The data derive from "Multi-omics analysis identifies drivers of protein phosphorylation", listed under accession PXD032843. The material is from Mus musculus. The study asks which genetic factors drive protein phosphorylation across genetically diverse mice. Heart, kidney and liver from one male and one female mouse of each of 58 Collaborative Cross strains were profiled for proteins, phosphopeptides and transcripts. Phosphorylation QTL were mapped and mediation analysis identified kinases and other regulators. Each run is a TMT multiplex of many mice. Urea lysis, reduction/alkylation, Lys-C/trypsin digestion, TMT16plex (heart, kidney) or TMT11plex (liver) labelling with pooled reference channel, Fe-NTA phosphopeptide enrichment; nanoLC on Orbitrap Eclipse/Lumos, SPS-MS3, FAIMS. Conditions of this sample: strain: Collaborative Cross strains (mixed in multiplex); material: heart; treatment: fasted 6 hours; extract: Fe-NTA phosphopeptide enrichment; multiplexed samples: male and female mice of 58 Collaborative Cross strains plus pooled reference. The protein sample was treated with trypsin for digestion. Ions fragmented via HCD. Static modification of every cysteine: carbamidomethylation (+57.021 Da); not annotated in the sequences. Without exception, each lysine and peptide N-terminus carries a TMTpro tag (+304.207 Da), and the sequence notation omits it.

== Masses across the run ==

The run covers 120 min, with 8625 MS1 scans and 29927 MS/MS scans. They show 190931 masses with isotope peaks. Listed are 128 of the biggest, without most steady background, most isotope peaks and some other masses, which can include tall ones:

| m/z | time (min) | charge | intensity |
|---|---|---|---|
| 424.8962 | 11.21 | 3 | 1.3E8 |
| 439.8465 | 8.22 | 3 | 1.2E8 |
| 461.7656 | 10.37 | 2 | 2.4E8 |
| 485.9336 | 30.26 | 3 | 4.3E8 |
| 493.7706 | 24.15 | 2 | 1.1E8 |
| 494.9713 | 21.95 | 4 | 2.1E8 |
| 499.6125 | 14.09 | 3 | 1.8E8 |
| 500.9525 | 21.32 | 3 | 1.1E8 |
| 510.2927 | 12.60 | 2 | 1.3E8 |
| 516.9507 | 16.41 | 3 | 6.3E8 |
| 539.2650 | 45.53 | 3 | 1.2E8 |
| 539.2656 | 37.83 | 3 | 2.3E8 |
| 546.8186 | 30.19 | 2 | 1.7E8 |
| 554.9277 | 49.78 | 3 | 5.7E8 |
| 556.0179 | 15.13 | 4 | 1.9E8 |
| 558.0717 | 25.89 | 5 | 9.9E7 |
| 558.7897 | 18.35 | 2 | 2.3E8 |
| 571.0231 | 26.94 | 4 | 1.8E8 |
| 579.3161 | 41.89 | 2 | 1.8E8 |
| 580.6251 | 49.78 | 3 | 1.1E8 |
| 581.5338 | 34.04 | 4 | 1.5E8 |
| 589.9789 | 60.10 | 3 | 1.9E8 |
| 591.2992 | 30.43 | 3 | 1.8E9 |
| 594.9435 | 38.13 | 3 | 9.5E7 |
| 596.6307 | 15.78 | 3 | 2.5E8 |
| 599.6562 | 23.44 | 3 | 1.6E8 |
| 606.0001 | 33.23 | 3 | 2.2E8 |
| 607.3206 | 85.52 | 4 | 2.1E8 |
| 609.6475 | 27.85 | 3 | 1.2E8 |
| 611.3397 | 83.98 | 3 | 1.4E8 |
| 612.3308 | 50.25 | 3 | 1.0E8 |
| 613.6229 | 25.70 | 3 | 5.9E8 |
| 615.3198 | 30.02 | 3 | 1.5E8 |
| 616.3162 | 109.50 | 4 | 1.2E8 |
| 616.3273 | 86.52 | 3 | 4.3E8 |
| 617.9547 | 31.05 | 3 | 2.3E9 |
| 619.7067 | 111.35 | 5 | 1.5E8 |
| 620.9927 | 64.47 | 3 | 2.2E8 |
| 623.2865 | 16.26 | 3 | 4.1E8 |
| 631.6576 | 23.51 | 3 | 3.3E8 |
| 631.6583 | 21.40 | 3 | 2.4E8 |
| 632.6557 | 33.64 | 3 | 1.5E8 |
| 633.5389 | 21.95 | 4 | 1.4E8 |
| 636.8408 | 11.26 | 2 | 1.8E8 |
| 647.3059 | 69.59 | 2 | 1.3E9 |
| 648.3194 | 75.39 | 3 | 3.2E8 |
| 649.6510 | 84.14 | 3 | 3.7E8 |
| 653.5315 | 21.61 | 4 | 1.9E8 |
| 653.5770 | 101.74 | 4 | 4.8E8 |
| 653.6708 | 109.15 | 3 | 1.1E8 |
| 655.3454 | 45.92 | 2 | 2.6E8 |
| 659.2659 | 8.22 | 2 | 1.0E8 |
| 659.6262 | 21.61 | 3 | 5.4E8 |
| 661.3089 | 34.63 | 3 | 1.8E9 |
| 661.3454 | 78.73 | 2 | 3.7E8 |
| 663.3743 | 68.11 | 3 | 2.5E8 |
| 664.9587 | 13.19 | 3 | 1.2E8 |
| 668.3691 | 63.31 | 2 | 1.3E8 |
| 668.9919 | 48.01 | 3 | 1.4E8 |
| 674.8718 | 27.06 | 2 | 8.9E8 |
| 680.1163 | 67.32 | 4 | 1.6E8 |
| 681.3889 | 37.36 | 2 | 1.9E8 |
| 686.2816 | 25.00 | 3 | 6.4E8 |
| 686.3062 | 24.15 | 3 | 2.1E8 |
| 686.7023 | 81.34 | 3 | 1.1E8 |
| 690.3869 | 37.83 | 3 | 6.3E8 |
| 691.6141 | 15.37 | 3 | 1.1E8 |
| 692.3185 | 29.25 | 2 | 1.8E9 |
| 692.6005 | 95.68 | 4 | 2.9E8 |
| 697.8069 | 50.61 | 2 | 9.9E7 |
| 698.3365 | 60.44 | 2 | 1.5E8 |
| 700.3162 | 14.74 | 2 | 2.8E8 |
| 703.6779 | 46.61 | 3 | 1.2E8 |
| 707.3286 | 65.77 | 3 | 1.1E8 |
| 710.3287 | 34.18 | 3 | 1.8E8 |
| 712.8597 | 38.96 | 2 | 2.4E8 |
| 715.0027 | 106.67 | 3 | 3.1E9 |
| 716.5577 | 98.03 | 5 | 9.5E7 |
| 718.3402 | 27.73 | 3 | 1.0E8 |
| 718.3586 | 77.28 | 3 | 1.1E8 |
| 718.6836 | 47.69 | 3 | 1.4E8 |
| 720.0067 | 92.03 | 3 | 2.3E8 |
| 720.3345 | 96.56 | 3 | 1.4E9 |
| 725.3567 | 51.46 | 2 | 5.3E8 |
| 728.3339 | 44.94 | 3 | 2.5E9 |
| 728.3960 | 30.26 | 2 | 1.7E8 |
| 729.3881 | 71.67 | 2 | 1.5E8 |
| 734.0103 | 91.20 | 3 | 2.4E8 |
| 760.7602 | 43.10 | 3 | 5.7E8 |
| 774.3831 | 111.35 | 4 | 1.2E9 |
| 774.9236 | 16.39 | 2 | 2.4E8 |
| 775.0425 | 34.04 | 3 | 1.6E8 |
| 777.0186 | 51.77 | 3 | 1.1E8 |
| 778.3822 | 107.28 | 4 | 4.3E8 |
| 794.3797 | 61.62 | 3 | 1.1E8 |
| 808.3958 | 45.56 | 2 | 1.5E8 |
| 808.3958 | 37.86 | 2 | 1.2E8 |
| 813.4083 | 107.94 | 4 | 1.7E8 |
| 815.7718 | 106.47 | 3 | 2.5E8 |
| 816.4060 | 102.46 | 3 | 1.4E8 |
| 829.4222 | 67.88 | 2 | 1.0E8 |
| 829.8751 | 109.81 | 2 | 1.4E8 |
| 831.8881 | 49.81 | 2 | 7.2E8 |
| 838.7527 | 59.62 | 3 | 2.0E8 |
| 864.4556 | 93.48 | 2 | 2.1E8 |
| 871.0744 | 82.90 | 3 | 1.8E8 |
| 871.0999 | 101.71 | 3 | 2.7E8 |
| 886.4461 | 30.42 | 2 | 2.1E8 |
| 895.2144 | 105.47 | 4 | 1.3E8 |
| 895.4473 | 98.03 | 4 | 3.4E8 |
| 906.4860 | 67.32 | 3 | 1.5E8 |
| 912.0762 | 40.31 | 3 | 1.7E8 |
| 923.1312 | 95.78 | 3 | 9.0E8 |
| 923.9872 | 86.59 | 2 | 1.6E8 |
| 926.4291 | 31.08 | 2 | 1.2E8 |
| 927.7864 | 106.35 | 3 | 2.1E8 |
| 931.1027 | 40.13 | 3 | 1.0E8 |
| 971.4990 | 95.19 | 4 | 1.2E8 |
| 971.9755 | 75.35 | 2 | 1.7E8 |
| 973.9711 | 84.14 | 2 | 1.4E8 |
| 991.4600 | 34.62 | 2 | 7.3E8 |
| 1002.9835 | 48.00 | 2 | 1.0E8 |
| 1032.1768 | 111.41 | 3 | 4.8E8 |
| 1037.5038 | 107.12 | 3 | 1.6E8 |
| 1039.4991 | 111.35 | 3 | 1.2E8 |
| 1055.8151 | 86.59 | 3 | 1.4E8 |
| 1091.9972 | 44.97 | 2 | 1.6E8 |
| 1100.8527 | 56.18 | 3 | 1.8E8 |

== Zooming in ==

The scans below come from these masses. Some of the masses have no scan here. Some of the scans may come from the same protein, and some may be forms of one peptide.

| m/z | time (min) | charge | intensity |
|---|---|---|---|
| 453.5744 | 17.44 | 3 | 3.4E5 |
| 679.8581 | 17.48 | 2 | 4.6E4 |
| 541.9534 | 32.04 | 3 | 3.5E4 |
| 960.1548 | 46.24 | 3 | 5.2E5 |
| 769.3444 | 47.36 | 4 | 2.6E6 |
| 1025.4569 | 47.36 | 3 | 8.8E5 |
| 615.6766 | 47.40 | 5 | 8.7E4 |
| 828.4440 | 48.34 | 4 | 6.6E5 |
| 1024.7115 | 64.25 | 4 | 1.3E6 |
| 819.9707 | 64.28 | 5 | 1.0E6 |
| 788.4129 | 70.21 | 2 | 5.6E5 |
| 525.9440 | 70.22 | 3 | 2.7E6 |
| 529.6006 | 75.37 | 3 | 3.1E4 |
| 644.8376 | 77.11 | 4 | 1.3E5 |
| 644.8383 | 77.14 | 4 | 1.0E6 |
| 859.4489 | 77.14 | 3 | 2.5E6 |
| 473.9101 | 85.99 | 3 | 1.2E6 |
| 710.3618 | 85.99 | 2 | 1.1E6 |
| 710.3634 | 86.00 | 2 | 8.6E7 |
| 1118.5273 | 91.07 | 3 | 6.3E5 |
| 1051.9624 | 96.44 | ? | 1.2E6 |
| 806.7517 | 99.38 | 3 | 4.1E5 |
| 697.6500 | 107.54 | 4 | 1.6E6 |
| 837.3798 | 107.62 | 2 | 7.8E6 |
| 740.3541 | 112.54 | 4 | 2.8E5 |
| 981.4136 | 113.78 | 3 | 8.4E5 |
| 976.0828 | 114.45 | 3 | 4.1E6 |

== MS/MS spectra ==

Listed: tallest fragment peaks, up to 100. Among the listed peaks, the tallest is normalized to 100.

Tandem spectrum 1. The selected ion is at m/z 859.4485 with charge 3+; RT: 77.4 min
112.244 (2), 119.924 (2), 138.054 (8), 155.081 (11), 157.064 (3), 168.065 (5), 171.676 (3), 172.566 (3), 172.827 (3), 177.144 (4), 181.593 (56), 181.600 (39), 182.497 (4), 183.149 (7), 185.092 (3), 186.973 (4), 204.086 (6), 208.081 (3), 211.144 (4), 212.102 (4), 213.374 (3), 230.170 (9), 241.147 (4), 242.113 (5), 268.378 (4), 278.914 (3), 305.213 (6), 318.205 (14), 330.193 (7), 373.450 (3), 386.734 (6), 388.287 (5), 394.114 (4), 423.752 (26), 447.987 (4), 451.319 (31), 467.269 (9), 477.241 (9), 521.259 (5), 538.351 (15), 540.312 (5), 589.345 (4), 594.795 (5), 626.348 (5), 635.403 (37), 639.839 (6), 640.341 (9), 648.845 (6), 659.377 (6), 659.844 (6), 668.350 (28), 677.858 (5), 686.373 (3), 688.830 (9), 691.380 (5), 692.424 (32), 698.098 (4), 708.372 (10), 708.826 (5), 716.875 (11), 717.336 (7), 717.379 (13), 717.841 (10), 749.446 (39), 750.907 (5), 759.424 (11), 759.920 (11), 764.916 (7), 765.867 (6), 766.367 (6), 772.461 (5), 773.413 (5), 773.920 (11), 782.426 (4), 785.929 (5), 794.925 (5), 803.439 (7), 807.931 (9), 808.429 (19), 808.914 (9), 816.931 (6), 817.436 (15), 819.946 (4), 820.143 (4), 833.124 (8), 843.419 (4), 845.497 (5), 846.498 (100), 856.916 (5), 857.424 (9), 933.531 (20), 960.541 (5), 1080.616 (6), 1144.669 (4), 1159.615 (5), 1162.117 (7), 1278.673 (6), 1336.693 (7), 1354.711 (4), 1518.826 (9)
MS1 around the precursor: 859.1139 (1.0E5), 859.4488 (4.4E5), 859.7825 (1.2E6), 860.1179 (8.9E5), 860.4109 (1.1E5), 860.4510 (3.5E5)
Match: RES[+79.9663]LTSFGNGPLSPGGPSK (prob. 98%)
Ions assigned:
ion	m/z
y1 +K	451.32
y2 +S	538.35
y3 +P	635.40
y3++	318.21
y4 +G	692.42
y5 +G	749.45
y6 +P	846.50
y6++	423.75
y7 +S	933.53
y7++	467.27
y12++	686.37
y13 +F	1518.83
y13++	759.92
b9++	688.83
b10++ +G	717.34
b11++ +P	765.87
y13-H2O++	750.91
b3-H3PO4	659.38
b3-H3PO4++	330.19
b4-H3PO4	772.46
b4-H3PO4++	386.73
b5-H2O++	477.24
b6-H3PO4	960.54
b9-H3PO4	1278.67
b9-H3PO4++	639.84
b10-H3PO4++	668.35
b10-NH3++	708.83
b11-H3PO4++	716.88
b12-H3PO4++	773.41
b13-H3PO4++	816.93
b13-H2O++	856.92
GP internal	155.08
PL-CO internal	183.15
SP internal	185.09
PL internal	211.14
PGG internal	212.10
SPG internal	242.11
whole tag	305.21
b9-H3PO4++ M+1	640.34
b11-H3PO4++ M+1	717.38
b10++ M+1	717.84
b11++ M+1	766.37
b13-H2O++ M+1	857.42

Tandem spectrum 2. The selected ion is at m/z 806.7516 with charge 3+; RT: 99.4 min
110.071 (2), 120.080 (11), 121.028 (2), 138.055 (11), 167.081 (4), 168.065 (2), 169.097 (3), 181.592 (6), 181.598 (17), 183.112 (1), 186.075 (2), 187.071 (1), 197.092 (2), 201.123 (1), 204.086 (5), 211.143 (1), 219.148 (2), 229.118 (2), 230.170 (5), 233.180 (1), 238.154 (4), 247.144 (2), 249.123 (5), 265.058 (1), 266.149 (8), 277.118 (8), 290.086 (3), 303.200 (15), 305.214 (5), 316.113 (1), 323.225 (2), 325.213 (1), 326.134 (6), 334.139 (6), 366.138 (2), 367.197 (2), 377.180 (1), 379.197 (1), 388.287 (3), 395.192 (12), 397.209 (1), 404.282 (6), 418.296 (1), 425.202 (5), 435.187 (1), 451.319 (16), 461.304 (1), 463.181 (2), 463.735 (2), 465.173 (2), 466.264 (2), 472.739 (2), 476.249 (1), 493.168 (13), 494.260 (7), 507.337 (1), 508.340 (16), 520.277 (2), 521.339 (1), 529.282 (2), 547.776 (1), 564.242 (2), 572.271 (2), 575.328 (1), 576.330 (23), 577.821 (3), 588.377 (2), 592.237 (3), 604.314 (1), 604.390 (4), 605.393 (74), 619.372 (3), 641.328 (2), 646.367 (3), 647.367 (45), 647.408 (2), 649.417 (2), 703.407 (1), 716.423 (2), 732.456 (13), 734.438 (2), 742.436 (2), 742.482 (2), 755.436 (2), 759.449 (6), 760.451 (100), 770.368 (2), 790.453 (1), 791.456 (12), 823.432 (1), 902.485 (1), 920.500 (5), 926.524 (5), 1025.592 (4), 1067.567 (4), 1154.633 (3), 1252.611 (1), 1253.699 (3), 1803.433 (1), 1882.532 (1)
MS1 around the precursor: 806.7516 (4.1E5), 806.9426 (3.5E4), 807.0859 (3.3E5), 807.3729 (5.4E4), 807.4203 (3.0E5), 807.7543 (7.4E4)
Match: VGDAIPS[+79.9663]VEVFEGEPGK (prob. 99%)
Ions assigned:
ion	m/z
y1 +K	451.32
y2 +G	508.34
y3 +P	605.39
y3++	303.20
y4 +E	734.44
y5 +G	791.46
y6 +E	920.50
y7 +F	1067.57
b1 +V	404.28
b2 +G	461.30
b3 +D	576.33
b4 +A	647.37
b5 +I	760.45
b9	1252.61
y4-H2O	716.42
y6-H2O	902.49
b5-H2O	742.44
b7-H3PO4	926.52
b8-H3PO4	1025.59
b9-H3PO4	1154.63
b10-H3PO4	1253.70
a4	619.37
a5	732.46
DA internal	187.07
VE-CO internal	201.12
IP internal	211.14
VF-CO internal	219.15
VE internal	229.12
VF internal	247.14
FE-CO internal	249.12
PS[+79.9663] internal	265.06
FE internal	277.12
EGE internal	316.11
FEG internal	334.14
DAIP internal	397.21
FEGE internal	463.18
PS[+79.9663]VE internal	493.17
PS[+79.9663]VEV internal	592.24
F immonium	120.08
whole tag	305.21

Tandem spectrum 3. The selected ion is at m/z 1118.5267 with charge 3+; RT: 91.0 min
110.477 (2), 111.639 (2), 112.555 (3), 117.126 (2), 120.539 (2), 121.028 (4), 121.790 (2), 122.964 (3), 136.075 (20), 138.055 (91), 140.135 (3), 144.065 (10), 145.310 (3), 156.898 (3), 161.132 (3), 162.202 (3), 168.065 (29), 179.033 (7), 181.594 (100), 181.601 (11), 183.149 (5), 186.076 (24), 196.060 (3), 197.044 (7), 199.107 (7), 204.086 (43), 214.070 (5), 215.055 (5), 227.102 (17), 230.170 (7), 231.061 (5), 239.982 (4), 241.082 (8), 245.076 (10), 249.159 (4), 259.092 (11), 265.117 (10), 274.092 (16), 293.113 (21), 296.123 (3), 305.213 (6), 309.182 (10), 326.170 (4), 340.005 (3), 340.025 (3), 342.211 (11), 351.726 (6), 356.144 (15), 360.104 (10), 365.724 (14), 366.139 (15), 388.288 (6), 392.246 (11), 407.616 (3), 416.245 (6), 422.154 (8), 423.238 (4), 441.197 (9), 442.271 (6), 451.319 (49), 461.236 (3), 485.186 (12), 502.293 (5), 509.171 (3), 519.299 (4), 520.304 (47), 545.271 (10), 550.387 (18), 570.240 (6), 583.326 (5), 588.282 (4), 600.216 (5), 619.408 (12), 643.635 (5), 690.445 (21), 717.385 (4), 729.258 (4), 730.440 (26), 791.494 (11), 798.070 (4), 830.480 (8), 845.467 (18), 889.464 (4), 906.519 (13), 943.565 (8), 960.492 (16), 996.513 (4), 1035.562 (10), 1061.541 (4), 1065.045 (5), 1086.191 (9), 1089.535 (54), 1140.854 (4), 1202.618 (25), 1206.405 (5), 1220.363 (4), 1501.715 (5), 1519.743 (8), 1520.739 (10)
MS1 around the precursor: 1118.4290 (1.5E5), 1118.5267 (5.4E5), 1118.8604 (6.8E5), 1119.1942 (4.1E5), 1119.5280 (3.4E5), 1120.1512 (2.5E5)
Match: SQPIDDEIYEELPEEEEDTAS[+79.9663]VK (prob. 99%)
Ions assigned:
ion	m/z
y1 +K	451.32
y2 +V	550.39
y3 +S[+79.9663]	717.39
y5 +TA	889.46
b1 +S	392.25
b2 +Q	520.30
b4 +PI	730.44
b5 +D	845.47
b6 +D	960.49
b7 +E	1089.54
b8 +I	1202.62
y3-H3PO4	619.41
y4-H3PO4	690.45
y5-H3PO4	791.49
y6-H3PO4	906.52
y7-H3PO4	1035.56
y11-H3PO4	1519.74
b2-H2O	502.29
a7	1061.54
PID internal	326.17
PEE internal	356.14
DDE internal	360.10
YEE internal	422.15
PIDD internal	441.20
PEEE internal	485.19
PIDDE internal	570.24
PEEEED internal	729.26
Y immonium	136.08
whole tag	305.21
y11-H3PO4 M+1	1520.74

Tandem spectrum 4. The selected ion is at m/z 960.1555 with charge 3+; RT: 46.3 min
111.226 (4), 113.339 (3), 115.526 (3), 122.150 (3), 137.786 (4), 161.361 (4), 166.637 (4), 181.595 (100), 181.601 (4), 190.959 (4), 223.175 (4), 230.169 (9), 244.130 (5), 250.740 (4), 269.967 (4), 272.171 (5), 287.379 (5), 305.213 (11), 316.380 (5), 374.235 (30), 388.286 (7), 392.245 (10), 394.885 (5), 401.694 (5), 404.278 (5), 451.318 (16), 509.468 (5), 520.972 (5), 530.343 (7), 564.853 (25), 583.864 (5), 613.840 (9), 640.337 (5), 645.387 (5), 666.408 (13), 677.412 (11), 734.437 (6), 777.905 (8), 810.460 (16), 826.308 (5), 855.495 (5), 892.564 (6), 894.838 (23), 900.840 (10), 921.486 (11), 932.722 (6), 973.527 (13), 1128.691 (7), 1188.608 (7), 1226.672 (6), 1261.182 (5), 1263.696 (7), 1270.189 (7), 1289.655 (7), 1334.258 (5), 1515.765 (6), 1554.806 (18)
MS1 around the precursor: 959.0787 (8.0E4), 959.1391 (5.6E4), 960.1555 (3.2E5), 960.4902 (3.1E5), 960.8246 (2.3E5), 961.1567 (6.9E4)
Match: S[+79.9663]PVGKS[+79.9663]PPATGSAYGSSQK (prob. 90%)
Ions assigned:
ion	m/z
y1 +K	451.32
y3 +SQ	666.41
y5 +GS	810.46
y6 +Y	973.53
y9 +GSA	1188.61
y10 +T	1289.66
y13 +PPA	1554.81
y13++	777.91
b5-H3PO4++	530.34
b6-H3PO4	1226.67
b6-H3PO4++	613.84
a3	640.34
whole tag	305.21

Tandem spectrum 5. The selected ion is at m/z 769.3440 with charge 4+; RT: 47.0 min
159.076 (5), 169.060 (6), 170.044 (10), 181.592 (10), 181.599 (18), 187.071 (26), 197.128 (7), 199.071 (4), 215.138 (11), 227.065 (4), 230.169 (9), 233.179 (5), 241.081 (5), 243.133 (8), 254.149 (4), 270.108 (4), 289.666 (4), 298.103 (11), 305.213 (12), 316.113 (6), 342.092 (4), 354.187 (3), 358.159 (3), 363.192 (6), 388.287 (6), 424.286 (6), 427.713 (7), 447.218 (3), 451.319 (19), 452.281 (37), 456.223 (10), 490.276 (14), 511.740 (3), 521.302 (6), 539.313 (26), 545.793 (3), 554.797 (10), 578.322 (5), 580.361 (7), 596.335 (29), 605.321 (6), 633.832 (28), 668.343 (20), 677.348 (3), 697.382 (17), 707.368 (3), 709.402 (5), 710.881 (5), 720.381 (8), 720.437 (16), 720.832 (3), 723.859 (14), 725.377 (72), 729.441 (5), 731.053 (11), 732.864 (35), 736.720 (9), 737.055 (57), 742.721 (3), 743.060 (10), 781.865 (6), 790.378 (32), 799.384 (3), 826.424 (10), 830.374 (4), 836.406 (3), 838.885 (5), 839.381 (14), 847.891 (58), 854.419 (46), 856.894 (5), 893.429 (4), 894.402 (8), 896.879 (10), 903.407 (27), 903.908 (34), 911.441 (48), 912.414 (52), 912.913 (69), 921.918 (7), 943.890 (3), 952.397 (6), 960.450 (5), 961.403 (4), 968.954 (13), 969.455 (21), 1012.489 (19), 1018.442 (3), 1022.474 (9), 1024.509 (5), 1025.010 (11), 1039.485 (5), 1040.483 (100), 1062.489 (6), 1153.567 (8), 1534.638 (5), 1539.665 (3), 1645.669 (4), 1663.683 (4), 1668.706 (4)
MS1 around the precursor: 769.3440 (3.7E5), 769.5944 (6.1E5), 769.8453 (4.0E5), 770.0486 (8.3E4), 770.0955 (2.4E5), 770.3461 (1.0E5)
Match: FSGEEGEIEDDES[+79.9663]GTENREEK (prob. 99%)
Ions assigned:
ion	m/z
y1 +K	451.32
y2 +E	580.36
y3 +E	709.40
y5++ +NR	490.28
y6++ +E	554.80
y7++ +T	605.32
y8++ +G	633.83
y12++	896.88
y13++ +E	961.40
b1 +F	452.28
b2 +S	539.31
b3 +G	596.34
b4 +E	725.38
b5 +E	854.42
b6 +G	911.44
b7 +E	1040.48
b8 +I	1153.57
y6-H2O++	545.79
y9-H3PO4++	668.34
y10-H3PO4++	732.86
y11-H3PO4++	790.38
y12-H3PO4++	847.89
y13-H3PO4++	912.41
y13-H2O++	952.40
y14-H3PO4++	968.95
b2-H2O	521.30
b3-H2O	578.32
b4-H2O	707.37
b5-H2O	836.41
b6-H2O	893.43
b7-H2O	1022.47
a1	424.29
a4	697.38
a5	826.42
a7	1012.49
GT internal	159.08
GE-H2O internal	169.06
GE internal	187.07
EI-CO internal	215.14
EI internal	243.13
GEE-H2O internal	298.10
GEE internal	316.11
IED internal	358.16
whole tag	305.21
y13-H3PO4++ M+1	912.91
y14-H3PO4++ M+1	969.46

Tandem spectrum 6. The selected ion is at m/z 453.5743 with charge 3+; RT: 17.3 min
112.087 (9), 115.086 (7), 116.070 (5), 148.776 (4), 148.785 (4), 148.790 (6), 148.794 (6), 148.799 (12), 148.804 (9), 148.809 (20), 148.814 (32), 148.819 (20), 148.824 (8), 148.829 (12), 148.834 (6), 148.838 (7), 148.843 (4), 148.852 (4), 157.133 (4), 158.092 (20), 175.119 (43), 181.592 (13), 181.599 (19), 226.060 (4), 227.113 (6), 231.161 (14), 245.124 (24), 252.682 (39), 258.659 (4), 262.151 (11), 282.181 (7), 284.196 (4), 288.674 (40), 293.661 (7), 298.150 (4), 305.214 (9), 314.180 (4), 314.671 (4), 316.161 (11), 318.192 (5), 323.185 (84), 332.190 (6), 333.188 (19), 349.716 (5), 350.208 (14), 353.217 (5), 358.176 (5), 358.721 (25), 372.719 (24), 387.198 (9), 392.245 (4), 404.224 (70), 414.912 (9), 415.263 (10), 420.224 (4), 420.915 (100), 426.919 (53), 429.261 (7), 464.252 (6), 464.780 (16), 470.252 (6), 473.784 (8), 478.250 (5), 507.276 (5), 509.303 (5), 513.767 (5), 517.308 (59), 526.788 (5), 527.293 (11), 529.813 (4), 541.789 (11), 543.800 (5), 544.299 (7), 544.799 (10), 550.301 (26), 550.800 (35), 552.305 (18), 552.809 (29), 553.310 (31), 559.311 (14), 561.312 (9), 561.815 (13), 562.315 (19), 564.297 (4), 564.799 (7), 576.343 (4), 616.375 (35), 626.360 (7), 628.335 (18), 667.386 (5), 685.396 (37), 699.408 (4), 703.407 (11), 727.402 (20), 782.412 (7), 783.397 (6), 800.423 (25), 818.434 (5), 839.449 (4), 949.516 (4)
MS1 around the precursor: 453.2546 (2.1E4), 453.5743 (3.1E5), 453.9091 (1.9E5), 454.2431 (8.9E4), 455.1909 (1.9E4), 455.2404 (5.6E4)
Match: RDS[+79.9663]VLAASR (prob. 99%)
Ions assigned:
ion	m/z
y1 +R	175.12
y2 +S	262.15
y3 +A	333.19
y4 +A	404.22
y5 +L	517.31
y6 +V	616.38
b1++ +R	231.16
b2 +D	576.34
b2++	288.67
b5++ +S[+79.9663]VL	478.25
b6++ +A	513.77
y1-NH3	158.09
y2-NH3	245.12
y3-NH3	316.16
y4-NH3	387.20
y7-H3PO4	685.40
y8-H3PO4	800.42
b2-NH3	559.31
b3-H3PO4++	323.19
b4-H3PO4++	372.72
b5-H3PO4++	429.26
b6-H3PO4++	464.78
parent-H3PO4+++	420.92
VLA internal	284.20
R-NH3 immonium	112.09
whole tag	305.21

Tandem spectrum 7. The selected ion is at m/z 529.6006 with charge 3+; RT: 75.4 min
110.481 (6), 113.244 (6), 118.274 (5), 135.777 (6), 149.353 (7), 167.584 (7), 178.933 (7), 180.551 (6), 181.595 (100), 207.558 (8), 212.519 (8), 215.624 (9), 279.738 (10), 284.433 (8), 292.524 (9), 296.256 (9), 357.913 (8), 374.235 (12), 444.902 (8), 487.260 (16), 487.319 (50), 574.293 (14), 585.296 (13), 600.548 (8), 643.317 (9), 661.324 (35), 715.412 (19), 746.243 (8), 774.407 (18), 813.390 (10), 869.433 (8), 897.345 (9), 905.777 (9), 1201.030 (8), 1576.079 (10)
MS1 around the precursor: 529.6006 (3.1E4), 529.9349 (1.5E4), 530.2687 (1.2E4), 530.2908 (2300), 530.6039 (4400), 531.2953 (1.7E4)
Match: S[+79.9663]LPMLSSGPTGR (prob. 99%)
Ions assigned:
ion	m/z
y4++	215.62
y5 +G	487.26
y6 +S	574.29
y7 +S	661.32
y8 +L	774.41
b2 +S[+79.9663]L	585.30
b4 +PM	813.39
y7-H2O	643.32
b2-H3PO4	487.32
b4-H3PO4	715.41

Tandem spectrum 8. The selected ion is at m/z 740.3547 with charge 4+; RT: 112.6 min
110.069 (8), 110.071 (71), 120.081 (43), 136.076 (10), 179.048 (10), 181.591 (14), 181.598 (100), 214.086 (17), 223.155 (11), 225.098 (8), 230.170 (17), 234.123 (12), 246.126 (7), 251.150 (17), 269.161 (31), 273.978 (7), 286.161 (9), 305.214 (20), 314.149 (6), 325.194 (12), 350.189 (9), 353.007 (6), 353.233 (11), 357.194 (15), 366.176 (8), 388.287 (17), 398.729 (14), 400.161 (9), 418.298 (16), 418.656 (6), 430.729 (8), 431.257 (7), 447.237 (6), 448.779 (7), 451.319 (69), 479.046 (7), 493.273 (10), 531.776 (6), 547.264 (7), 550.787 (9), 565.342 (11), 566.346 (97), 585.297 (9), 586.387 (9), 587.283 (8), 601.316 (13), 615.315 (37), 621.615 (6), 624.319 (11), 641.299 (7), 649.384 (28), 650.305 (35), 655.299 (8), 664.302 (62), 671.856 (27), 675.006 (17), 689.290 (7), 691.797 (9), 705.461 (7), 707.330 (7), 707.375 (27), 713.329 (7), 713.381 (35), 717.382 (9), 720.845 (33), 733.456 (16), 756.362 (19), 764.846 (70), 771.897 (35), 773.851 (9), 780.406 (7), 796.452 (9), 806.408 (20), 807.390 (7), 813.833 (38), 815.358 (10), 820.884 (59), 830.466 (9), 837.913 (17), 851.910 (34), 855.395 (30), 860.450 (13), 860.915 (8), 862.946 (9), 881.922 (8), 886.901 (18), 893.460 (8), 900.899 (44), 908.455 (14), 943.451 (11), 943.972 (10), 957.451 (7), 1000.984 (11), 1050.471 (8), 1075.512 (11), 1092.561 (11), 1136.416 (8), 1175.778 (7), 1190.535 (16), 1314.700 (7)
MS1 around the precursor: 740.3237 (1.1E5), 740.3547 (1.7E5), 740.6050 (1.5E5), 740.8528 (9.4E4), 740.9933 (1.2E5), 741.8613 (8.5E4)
Match: GS[+79.9663]GTQLFDHIAECLANFM[+15.9949]DK (prob. 50%) or GSGT[+79.9663]QLFDHIAECLANFM[+15.9949]DK (prob. 45%)
These differ only in where the modification sits.
Ions assigned, taking the likeliest candidate:
ion	m/z
y1 +K	451.32
y2 +D	566.35
y3 +M[+15.9949]	713.38
y3++	357.19
y4 +F	860.45
y4++	430.73
b5	815.36
b7 +LF	1075.51
b8 +D	1190.54
b9++ +H	664.30
b10++ +I	720.85
b11++ +A	756.36
b12++ +E	820.88
b13++ +C	900.90
y3-CH4SO	649.38
y3-CH4SO++	325.19
y4-CH4SO	796.45
y4-CH4SO++	398.73
b2-H3PO4	431.26
b5-H3PO4	717.38
b6-H3PO4	830.47
b8-H3PO4	1092.56
b9-H3PO4++	615.32
b9-H2O++	655.30
b10-H3PO4++	671.86
b11-H3PO4++	707.38
b12-H3PO4++	771.90
b13-H3PO4++	851.91
b14-H3PO4++	908.46
b15-H3PO4++	943.97
b16-H3PO4++	1000.98
HI-CO internal	223.16
HI internal	251.15
DHI internal	366.18
FDH internal	400.16
H immonium	110.07
F immonium	120.08
whole tag	305.21

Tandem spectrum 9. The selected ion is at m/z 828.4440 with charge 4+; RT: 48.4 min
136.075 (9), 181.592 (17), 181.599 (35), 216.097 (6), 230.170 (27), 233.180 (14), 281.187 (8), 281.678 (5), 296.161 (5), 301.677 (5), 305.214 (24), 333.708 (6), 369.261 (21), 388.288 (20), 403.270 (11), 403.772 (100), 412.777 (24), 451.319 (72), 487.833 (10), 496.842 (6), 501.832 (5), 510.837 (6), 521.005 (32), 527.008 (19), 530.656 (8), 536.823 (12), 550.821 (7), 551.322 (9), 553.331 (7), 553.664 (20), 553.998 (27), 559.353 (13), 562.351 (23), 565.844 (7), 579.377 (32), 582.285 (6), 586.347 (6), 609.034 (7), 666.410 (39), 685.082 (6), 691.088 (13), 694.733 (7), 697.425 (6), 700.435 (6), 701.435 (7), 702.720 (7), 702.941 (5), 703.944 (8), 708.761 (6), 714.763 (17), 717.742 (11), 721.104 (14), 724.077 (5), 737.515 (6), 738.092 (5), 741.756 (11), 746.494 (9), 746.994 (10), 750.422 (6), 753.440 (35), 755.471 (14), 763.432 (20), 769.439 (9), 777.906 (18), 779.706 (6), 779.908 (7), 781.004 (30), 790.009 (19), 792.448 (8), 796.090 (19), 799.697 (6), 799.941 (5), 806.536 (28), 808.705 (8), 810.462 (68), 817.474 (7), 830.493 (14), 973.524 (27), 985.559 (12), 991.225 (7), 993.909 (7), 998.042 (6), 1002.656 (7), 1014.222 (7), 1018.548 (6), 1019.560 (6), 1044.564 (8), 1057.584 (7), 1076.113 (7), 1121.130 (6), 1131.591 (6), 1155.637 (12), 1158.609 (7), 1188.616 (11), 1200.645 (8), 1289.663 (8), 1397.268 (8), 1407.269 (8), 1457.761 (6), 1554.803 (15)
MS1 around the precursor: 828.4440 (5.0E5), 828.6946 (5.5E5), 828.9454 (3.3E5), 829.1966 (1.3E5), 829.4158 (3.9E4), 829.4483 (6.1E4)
Against scan 4, the neutral mass is about 432.30 Da heavier. Shared peaks include that scan's y1, y3, y5, y6, y9, y10, y13 and y13++.
Match: KS[+79.9663]PVGKS[+79.9663]PPATGSAYGSSQK (prob. 99%)
Ions assigned:
ion	m/z
y1 +K	451.32
y2 +Q	579.38
y3 +S	666.41
y3++	333.71
y4 +S	753.44
y5 +G	810.46
y6 +Y	973.52
y7 +A	1044.56
y8 +S	1131.59
y9 +G	1188.62
y10 +T	1289.66
y12 +PA	1457.76
y13 +P	1554.80
y13++	777.91
b1 +K	737.52
b1++	369.26
b4++ +S[+79.9663]PV	550.82
b6+++ +GK	530.66
y2-NH3	562.35
y2-NH3++	281.68
y5-H2O	792.45
b2-H3PO4	806.54
b2-H3PO4++	403.77
b4-H3PO4	1002.66
b4-H3PO4++	501.83
b6-H3PO4++	746.49
SQ internal	216.10
Y immonium	136.08
whole tag	305.21
b4++ M+1	551.32
b6-H3PO4++ M+1	746.99

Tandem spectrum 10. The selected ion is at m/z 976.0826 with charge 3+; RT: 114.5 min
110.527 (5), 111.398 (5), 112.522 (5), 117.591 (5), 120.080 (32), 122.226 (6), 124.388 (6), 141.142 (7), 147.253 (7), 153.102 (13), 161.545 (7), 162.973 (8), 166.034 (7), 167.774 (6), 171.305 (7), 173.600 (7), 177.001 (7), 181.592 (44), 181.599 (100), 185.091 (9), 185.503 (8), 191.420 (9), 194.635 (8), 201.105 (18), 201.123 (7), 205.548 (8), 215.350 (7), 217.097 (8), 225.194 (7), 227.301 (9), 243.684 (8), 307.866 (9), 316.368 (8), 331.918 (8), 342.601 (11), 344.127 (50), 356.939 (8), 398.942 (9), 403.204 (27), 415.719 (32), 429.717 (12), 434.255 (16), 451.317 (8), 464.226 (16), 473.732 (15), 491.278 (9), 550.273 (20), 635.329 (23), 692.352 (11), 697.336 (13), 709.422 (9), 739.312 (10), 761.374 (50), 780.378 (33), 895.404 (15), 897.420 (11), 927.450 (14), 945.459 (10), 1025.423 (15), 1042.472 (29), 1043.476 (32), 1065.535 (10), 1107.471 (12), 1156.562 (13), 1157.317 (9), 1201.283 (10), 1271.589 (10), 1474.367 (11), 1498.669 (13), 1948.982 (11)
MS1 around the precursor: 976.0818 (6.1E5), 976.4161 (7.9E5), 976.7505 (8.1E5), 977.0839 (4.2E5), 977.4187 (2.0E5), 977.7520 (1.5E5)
Match: EGGSGS[+79.9663]PSFSSPMDIFDM[+15.9949]FFGGGGR (prob. 55%) or EGGSGS[+79.9663]PSFSSPM[+15.9949]DIFDMFFGGGGR (prob. 35%)
These differ only in where the modification sits.
Ions assigned, taking the likeliest candidate:
ion	m/z
y5	403.20
y6 +F	550.27
y7 +F	697.34
b1 +E	434.26
b2 +G	491.28
b4 +GS	635.33
b5 +G	692.35
y8-CH4SO	780.38
y9-CH4SO	895.40
y10-CH4SO	1042.47
y14-CH4SO	1498.67
b6-H3PO4	761.37
b8-H3PO4	945.46
b8-H2O	1025.42
PMD internal	344.13
F immonium	120.08
y10-CH4SO M+1	1043.48

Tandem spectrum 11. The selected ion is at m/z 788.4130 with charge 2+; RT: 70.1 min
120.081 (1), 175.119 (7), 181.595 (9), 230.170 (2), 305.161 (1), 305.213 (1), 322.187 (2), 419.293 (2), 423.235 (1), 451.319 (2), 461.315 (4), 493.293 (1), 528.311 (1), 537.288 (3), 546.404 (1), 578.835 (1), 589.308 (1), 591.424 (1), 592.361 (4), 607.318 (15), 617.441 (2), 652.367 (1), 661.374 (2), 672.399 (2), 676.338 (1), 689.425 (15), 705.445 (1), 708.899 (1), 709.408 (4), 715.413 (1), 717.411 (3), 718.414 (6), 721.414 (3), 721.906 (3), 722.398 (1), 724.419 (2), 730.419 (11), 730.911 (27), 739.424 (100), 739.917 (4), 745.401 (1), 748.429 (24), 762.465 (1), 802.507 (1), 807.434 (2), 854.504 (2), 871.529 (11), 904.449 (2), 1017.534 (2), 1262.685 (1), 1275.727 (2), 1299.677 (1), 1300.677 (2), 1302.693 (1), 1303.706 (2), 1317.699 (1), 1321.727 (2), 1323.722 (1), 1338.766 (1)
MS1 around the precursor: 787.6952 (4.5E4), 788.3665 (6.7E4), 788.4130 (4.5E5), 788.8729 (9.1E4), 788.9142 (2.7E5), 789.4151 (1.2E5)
Match: RIDIS[+79.9663]PSTFR (prob. 99%)
Ions assigned:
ion	m/z
y1 +R	175.12
y2 +F	322.19
y3 +T	423.24
y5 +PS	607.32
b1 +R	461.32
b3 +ID	689.43
b4 +I	802.51
y2-NH3	305.16
y5-H2O	589.31
y6-H3PO4	676.34
y8-H3PO4	904.45
y9-H3PO4	1017.53
b3-NH3	672.40
b5-H3PO4	871.53
b7-H3PO4++	528.31
b8-H3PO4++	578.84
b9-H3PO4++	652.37
a2	546.40
parent-H3PO4++	739.42
F immonium	120.08
whole tag	305.21

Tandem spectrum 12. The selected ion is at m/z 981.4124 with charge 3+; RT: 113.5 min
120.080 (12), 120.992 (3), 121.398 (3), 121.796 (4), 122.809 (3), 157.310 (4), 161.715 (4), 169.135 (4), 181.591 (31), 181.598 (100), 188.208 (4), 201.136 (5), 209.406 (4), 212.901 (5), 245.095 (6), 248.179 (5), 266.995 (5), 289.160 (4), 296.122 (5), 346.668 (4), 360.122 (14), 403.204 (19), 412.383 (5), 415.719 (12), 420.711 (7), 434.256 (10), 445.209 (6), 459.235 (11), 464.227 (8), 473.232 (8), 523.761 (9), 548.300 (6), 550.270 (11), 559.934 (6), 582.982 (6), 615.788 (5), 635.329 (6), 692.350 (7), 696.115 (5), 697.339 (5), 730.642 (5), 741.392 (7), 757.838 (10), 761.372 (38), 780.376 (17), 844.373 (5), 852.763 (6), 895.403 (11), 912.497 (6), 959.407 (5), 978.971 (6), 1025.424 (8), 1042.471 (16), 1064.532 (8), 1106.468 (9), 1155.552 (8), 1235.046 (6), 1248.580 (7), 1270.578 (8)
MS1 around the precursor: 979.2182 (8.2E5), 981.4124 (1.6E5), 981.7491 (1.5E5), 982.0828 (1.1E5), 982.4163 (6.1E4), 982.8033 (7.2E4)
Match: EGGSGS[+79.9663]PSFSSPM[+15.9949]DIFDM[+15.9949]FFGGGGR (prob. 98%)
Ions assigned:
ion	m/z
y3 +GGR	289.16
y5 +GG	403.20
y6 +F	550.27
y7 +F	697.34
y8 +M[+15.9949]	844.37
y9 +D	959.41
y10 +F	1106.47
b1 +E	434.26
b3 +GG	548.30
b4 +S	635.33
b5 +G	692.35
y8-CH4SO	780.38
y9-CH4SO	895.40
y10-CH4SO	1042.47
y11-CH4SO	1155.55
y12-CH4SO	1270.58
b6-H3PO4	761.37
b8-H2O	1025.42
PM[+15.9949]D internal	360.12
F immonium	120.08

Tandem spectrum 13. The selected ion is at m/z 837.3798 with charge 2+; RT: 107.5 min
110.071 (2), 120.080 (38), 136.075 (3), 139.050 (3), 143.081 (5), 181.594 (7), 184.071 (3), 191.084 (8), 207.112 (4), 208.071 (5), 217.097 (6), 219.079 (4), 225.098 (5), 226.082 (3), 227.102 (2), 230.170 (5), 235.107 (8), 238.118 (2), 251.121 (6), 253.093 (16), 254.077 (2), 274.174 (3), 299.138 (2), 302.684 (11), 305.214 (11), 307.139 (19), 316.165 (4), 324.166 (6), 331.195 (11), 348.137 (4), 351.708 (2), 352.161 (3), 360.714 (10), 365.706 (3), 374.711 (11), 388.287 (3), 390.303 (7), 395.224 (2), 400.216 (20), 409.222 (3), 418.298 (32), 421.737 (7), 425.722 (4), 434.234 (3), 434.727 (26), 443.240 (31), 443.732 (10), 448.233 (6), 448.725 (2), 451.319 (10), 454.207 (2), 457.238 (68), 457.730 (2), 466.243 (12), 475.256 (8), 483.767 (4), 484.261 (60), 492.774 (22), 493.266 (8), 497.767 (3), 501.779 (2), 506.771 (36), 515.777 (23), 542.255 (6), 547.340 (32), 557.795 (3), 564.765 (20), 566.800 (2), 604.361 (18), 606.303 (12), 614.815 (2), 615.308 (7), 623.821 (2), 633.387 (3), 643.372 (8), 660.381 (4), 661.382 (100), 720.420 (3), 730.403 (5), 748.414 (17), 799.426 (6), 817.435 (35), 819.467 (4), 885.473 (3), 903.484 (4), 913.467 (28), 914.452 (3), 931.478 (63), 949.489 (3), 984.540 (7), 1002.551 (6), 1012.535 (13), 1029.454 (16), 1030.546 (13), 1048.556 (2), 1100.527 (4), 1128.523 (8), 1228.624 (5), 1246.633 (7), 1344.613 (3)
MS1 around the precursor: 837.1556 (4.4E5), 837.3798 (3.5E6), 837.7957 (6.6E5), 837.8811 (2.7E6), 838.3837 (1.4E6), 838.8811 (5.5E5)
Match: unassigned

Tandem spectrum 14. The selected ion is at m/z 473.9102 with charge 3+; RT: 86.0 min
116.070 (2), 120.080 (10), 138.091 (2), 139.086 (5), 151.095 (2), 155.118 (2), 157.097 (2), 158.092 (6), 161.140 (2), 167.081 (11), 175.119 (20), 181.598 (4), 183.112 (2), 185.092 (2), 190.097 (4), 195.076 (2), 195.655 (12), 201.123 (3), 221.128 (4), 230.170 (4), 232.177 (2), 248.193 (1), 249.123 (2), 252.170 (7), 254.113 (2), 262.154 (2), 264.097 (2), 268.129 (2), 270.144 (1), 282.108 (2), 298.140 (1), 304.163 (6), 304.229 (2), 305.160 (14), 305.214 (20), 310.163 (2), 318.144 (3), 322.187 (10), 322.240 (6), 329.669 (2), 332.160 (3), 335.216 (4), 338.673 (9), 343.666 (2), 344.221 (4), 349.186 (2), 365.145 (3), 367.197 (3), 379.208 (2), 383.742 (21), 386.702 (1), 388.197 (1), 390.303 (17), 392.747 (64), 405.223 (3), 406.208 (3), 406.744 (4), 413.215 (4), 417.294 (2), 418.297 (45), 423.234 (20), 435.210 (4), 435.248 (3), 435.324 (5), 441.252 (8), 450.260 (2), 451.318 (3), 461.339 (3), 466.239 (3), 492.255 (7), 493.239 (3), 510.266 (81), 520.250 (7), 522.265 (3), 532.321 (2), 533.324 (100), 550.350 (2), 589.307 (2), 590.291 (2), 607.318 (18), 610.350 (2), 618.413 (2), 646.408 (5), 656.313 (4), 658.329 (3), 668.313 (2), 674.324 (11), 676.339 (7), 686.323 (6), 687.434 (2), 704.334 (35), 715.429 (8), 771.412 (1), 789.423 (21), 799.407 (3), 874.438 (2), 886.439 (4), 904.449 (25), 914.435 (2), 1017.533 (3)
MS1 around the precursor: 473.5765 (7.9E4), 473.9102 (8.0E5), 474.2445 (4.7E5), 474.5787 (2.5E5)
Against scan 11, this peptide measures about 156.10 Da lighter. The peaks in common include that scan's y1, y2, y3 and y5. Moved by the same mass: that scan's b3 to 533.32 (b2 here), b4 to 646.41 (b3 here).
Match: IDIS[+79.9663]PSTFR (prob. 99%)
Ions assigned:
ion	m/z
y1 +R	175.12
y2 +F	322.19
y3 +T	423.23
y4 +S	510.27
y5 +P	607.32
y5++	304.16
b1 +I	418.30
b2 +D	533.32
b3 +I	646.41
y1-NH3	158.09
y2-NH3	305.16
y3-H2O	405.22
y3-NH3	406.21
y4-H2O	492.26
y4-NH3	493.24
y5-H2O	589.31
y5-NH3	590.29
y6-H3PO4	676.34
y6-H3PO4++	338.67
y7-H3PO4	789.42
y8-H3PO4	904.45
b4-H3PO4	715.43
a1	390.30
a3	618.41
parent-H3PO4+++	441.25
PS-CO internal	157.10
PS-H2O internal	167.08
PS internal	185.09
TF-CO internal	221.13
TF internal	249.12
F immonium	120.08
whole tag	305.21

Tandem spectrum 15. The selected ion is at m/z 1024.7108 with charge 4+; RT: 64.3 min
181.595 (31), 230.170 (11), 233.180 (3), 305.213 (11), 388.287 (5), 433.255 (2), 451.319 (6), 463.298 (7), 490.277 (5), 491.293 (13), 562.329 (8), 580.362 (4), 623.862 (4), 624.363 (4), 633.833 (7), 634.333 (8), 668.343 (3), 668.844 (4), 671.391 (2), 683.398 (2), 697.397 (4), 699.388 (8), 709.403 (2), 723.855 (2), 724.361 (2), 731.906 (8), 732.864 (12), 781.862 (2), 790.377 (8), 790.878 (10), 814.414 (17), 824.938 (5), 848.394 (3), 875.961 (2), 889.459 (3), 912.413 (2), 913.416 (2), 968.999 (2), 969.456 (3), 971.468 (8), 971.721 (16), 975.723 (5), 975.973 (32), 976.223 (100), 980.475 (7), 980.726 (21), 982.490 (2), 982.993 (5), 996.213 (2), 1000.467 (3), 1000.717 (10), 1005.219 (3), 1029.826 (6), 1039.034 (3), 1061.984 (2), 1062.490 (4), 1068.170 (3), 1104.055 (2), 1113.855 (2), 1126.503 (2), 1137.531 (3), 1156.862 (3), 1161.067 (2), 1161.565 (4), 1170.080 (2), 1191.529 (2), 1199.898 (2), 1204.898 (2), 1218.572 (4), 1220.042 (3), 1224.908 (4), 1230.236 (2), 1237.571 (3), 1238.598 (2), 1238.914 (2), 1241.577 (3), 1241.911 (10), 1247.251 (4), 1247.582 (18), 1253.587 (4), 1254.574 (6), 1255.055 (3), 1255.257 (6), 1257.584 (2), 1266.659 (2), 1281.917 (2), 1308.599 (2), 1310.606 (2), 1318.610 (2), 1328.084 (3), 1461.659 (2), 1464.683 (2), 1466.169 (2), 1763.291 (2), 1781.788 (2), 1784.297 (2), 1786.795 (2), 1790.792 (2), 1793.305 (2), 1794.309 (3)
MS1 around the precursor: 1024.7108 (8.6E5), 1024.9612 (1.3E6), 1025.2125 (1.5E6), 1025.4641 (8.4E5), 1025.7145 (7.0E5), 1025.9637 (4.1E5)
Against scan 5, this peptide measures about 1021.47 Da heavier. Recurring here: that scan's y1, y2, y3, y5++ and y8++.
Match: WAHDKFS[+79.9663]GEEGEIEDDES[+79.9663]GTENREEK (prob. 98%)
Ions assigned:
ion	m/z
y1 +K	451.32
y2 +E	580.36
y3 +E	709.40
y4++ +R	433.26
y5++ +N	490.28
y8 +GTE	1266.66
y8++	633.83
b1 +W	491.29
b2 +A	562.33
b3 +H	699.39
b4 +D	814.41
b5++ +K	623.86
b6++ +F	697.40
y9-H3PO4++	668.34
y10-H3PO4++	732.86
y11-H3PO4++	790.38
y13-H3PO4++	912.41
y16-H3PO4++	1061.98
y17-H3PO4++	1126.50
b7-H3PO4++	731.91
b9-H3PO4++	824.94
b10-H3PO4++	889.46
b12-H3PO4++	982.49
b13-H3PO4++	1039.03
b15-H3PO4++	1161.07
b16-H3PO4++	1218.57
a1	463.30
a3	671.39
whole tag	305.21
b5++ M+1	624.36
y8++ M+1	634.33
y9-H3PO4++ M+1	668.84
y11-H3PO4++ M+1	790.88
b12-H3PO4++ M+1	982.99
y16-H3PO4++ M+1	1062.49
b15-H3PO4++ M+1	1161.57

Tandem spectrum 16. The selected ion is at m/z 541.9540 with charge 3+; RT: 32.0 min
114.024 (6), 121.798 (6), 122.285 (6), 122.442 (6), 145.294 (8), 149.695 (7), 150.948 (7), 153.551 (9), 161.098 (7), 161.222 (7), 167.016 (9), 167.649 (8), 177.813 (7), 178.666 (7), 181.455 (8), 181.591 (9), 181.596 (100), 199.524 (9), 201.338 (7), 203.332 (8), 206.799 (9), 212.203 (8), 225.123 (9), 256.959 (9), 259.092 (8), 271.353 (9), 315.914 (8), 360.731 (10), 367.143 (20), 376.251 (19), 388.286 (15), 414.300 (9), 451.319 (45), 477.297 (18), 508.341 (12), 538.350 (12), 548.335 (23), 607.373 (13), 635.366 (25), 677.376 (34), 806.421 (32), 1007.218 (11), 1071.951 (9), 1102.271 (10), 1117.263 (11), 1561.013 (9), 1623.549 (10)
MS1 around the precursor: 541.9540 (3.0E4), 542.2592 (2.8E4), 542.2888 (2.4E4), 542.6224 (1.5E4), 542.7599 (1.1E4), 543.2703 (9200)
Match: ATAEEIS[+79.9663]SK (prob. 95%)
Ions assigned:
ion	m/z
y1 +K	451.32
y2 +S	538.35
b1 +A	376.25
b2 +T	477.30
b3 +A	548.34
b4 +E	677.38
b5 +E	806.42
y3-H3PO4	607.37
y4-H3PO4++	360.73

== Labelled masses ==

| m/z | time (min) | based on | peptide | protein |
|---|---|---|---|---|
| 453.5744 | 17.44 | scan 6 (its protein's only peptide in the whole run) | RDS[+79.9663]VLAASR | Itpr1 (rests on one peptide) |
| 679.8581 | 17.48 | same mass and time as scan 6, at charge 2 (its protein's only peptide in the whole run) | RDS[+79.9663]VLAASR | Itpr1 (rests on one peptide) |
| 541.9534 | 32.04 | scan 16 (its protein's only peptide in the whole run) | ATAEEIS[+79.9663]SK | Decr1 (rests on one peptide) |
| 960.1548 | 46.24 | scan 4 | S[+79.9663]PVGKS[+79.9663]PPATGSAYGSSQK | Thrap3 |
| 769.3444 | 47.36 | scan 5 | FSGEEGEIEDDES[+79.9663]GTENREEK | Thrap3 |
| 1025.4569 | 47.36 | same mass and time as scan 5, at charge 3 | FSGEEGEIEDDES[+79.9663]GTENREEK | Thrap3 |
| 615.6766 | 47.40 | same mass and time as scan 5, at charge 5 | FSGEEGEIEDDES[+79.9663]GTENREEK | Thrap3 |
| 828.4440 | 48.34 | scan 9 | KS[+79.9663]PVGKS[+79.9663]PPATGSAYGSSQK | Thrap3 |
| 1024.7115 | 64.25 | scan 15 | WAHDKFS[+79.9663]GEEGEIEDDES[+79.9663]GTENREEK | Thrap3 |
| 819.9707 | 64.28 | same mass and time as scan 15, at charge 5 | WAHDKFS[+79.9663]GEEGEIEDDES[+79.9663]GTENREEK | Thrap3 |
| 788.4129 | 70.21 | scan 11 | RIDIS[+79.9663]PSTFR | Thrap3 |
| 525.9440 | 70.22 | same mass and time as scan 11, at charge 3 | RIDIS[+79.9663]PSTFR | Thrap3 |
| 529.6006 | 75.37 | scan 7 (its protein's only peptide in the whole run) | S[+79.9663]LPMLSSGPTGR | Bahd1 (rests on one peptide) |
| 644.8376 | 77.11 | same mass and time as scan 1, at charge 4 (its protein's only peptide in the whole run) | RES[+79.9663]LTSFGNGPLSPGGPSK | Itpr1 (rests on one peptide) |
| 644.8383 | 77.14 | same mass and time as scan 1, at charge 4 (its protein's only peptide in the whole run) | RES[+79.9663]LTSFGNGPLSPGGPSK | Itpr1 (rests on one peptide) |
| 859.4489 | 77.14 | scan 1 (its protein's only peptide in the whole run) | RES[+79.9663]LTSFGNGPLSPGGPSK | Itpr1 (rests on one peptide) |
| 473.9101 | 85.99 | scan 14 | IDIS[+79.9663]PSTFR | Thrap3 |
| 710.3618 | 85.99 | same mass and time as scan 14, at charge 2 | IDIS[+79.9663]PSTFR | Thrap3 |
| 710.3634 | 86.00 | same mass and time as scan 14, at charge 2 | IDIS[+79.9663]PSTFR | Thrap3 |
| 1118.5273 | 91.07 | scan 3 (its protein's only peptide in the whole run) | SQPIDDEIYEELPEEEEDTAS[+79.9663]VK | Skap2 (rests on one peptide) |
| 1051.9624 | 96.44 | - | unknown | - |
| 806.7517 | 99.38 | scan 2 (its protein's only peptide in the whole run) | VGDAIPS[+79.9663]VEVFEGEPGK | Prdx5 (rests on one peptide) |
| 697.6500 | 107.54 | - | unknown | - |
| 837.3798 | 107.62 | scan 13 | unknown | - |
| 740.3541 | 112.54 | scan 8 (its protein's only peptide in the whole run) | GS[+79.9663]GTQLFDHIAECLANFM[+15.9949]DK (site uncertain) | Hk2 (rests on one peptide) |
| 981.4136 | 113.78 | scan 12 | EGGSGS[+79.9663]PSFSSPM[+15.9949]DIFDM[+15.9949]FFGGGGR | Dnaja4 |
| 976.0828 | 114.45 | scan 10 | EGGSGS[+79.9663]PSFSSPMDIFDM[+15.9949]FFGGGGR (site uncertain) | Dnaja4 |

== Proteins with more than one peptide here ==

- Scans 1 and 6: 2 peptides of Inositol 1,4,5-trisphosphate-gated calcium channel ITPR1 (Itpr1, P11881). These scans cover residues 1586-1594 and 1753-1771 of its 2749 residues.
- Scans 4, 5, 9, 11, 14 and 15: 6 peptides of Thyroid hormone receptor-associated protein 3 (Thrap3, Q569Z6). These scans cover residues 314-333, 675-684 and 918-943 of its 951 residues.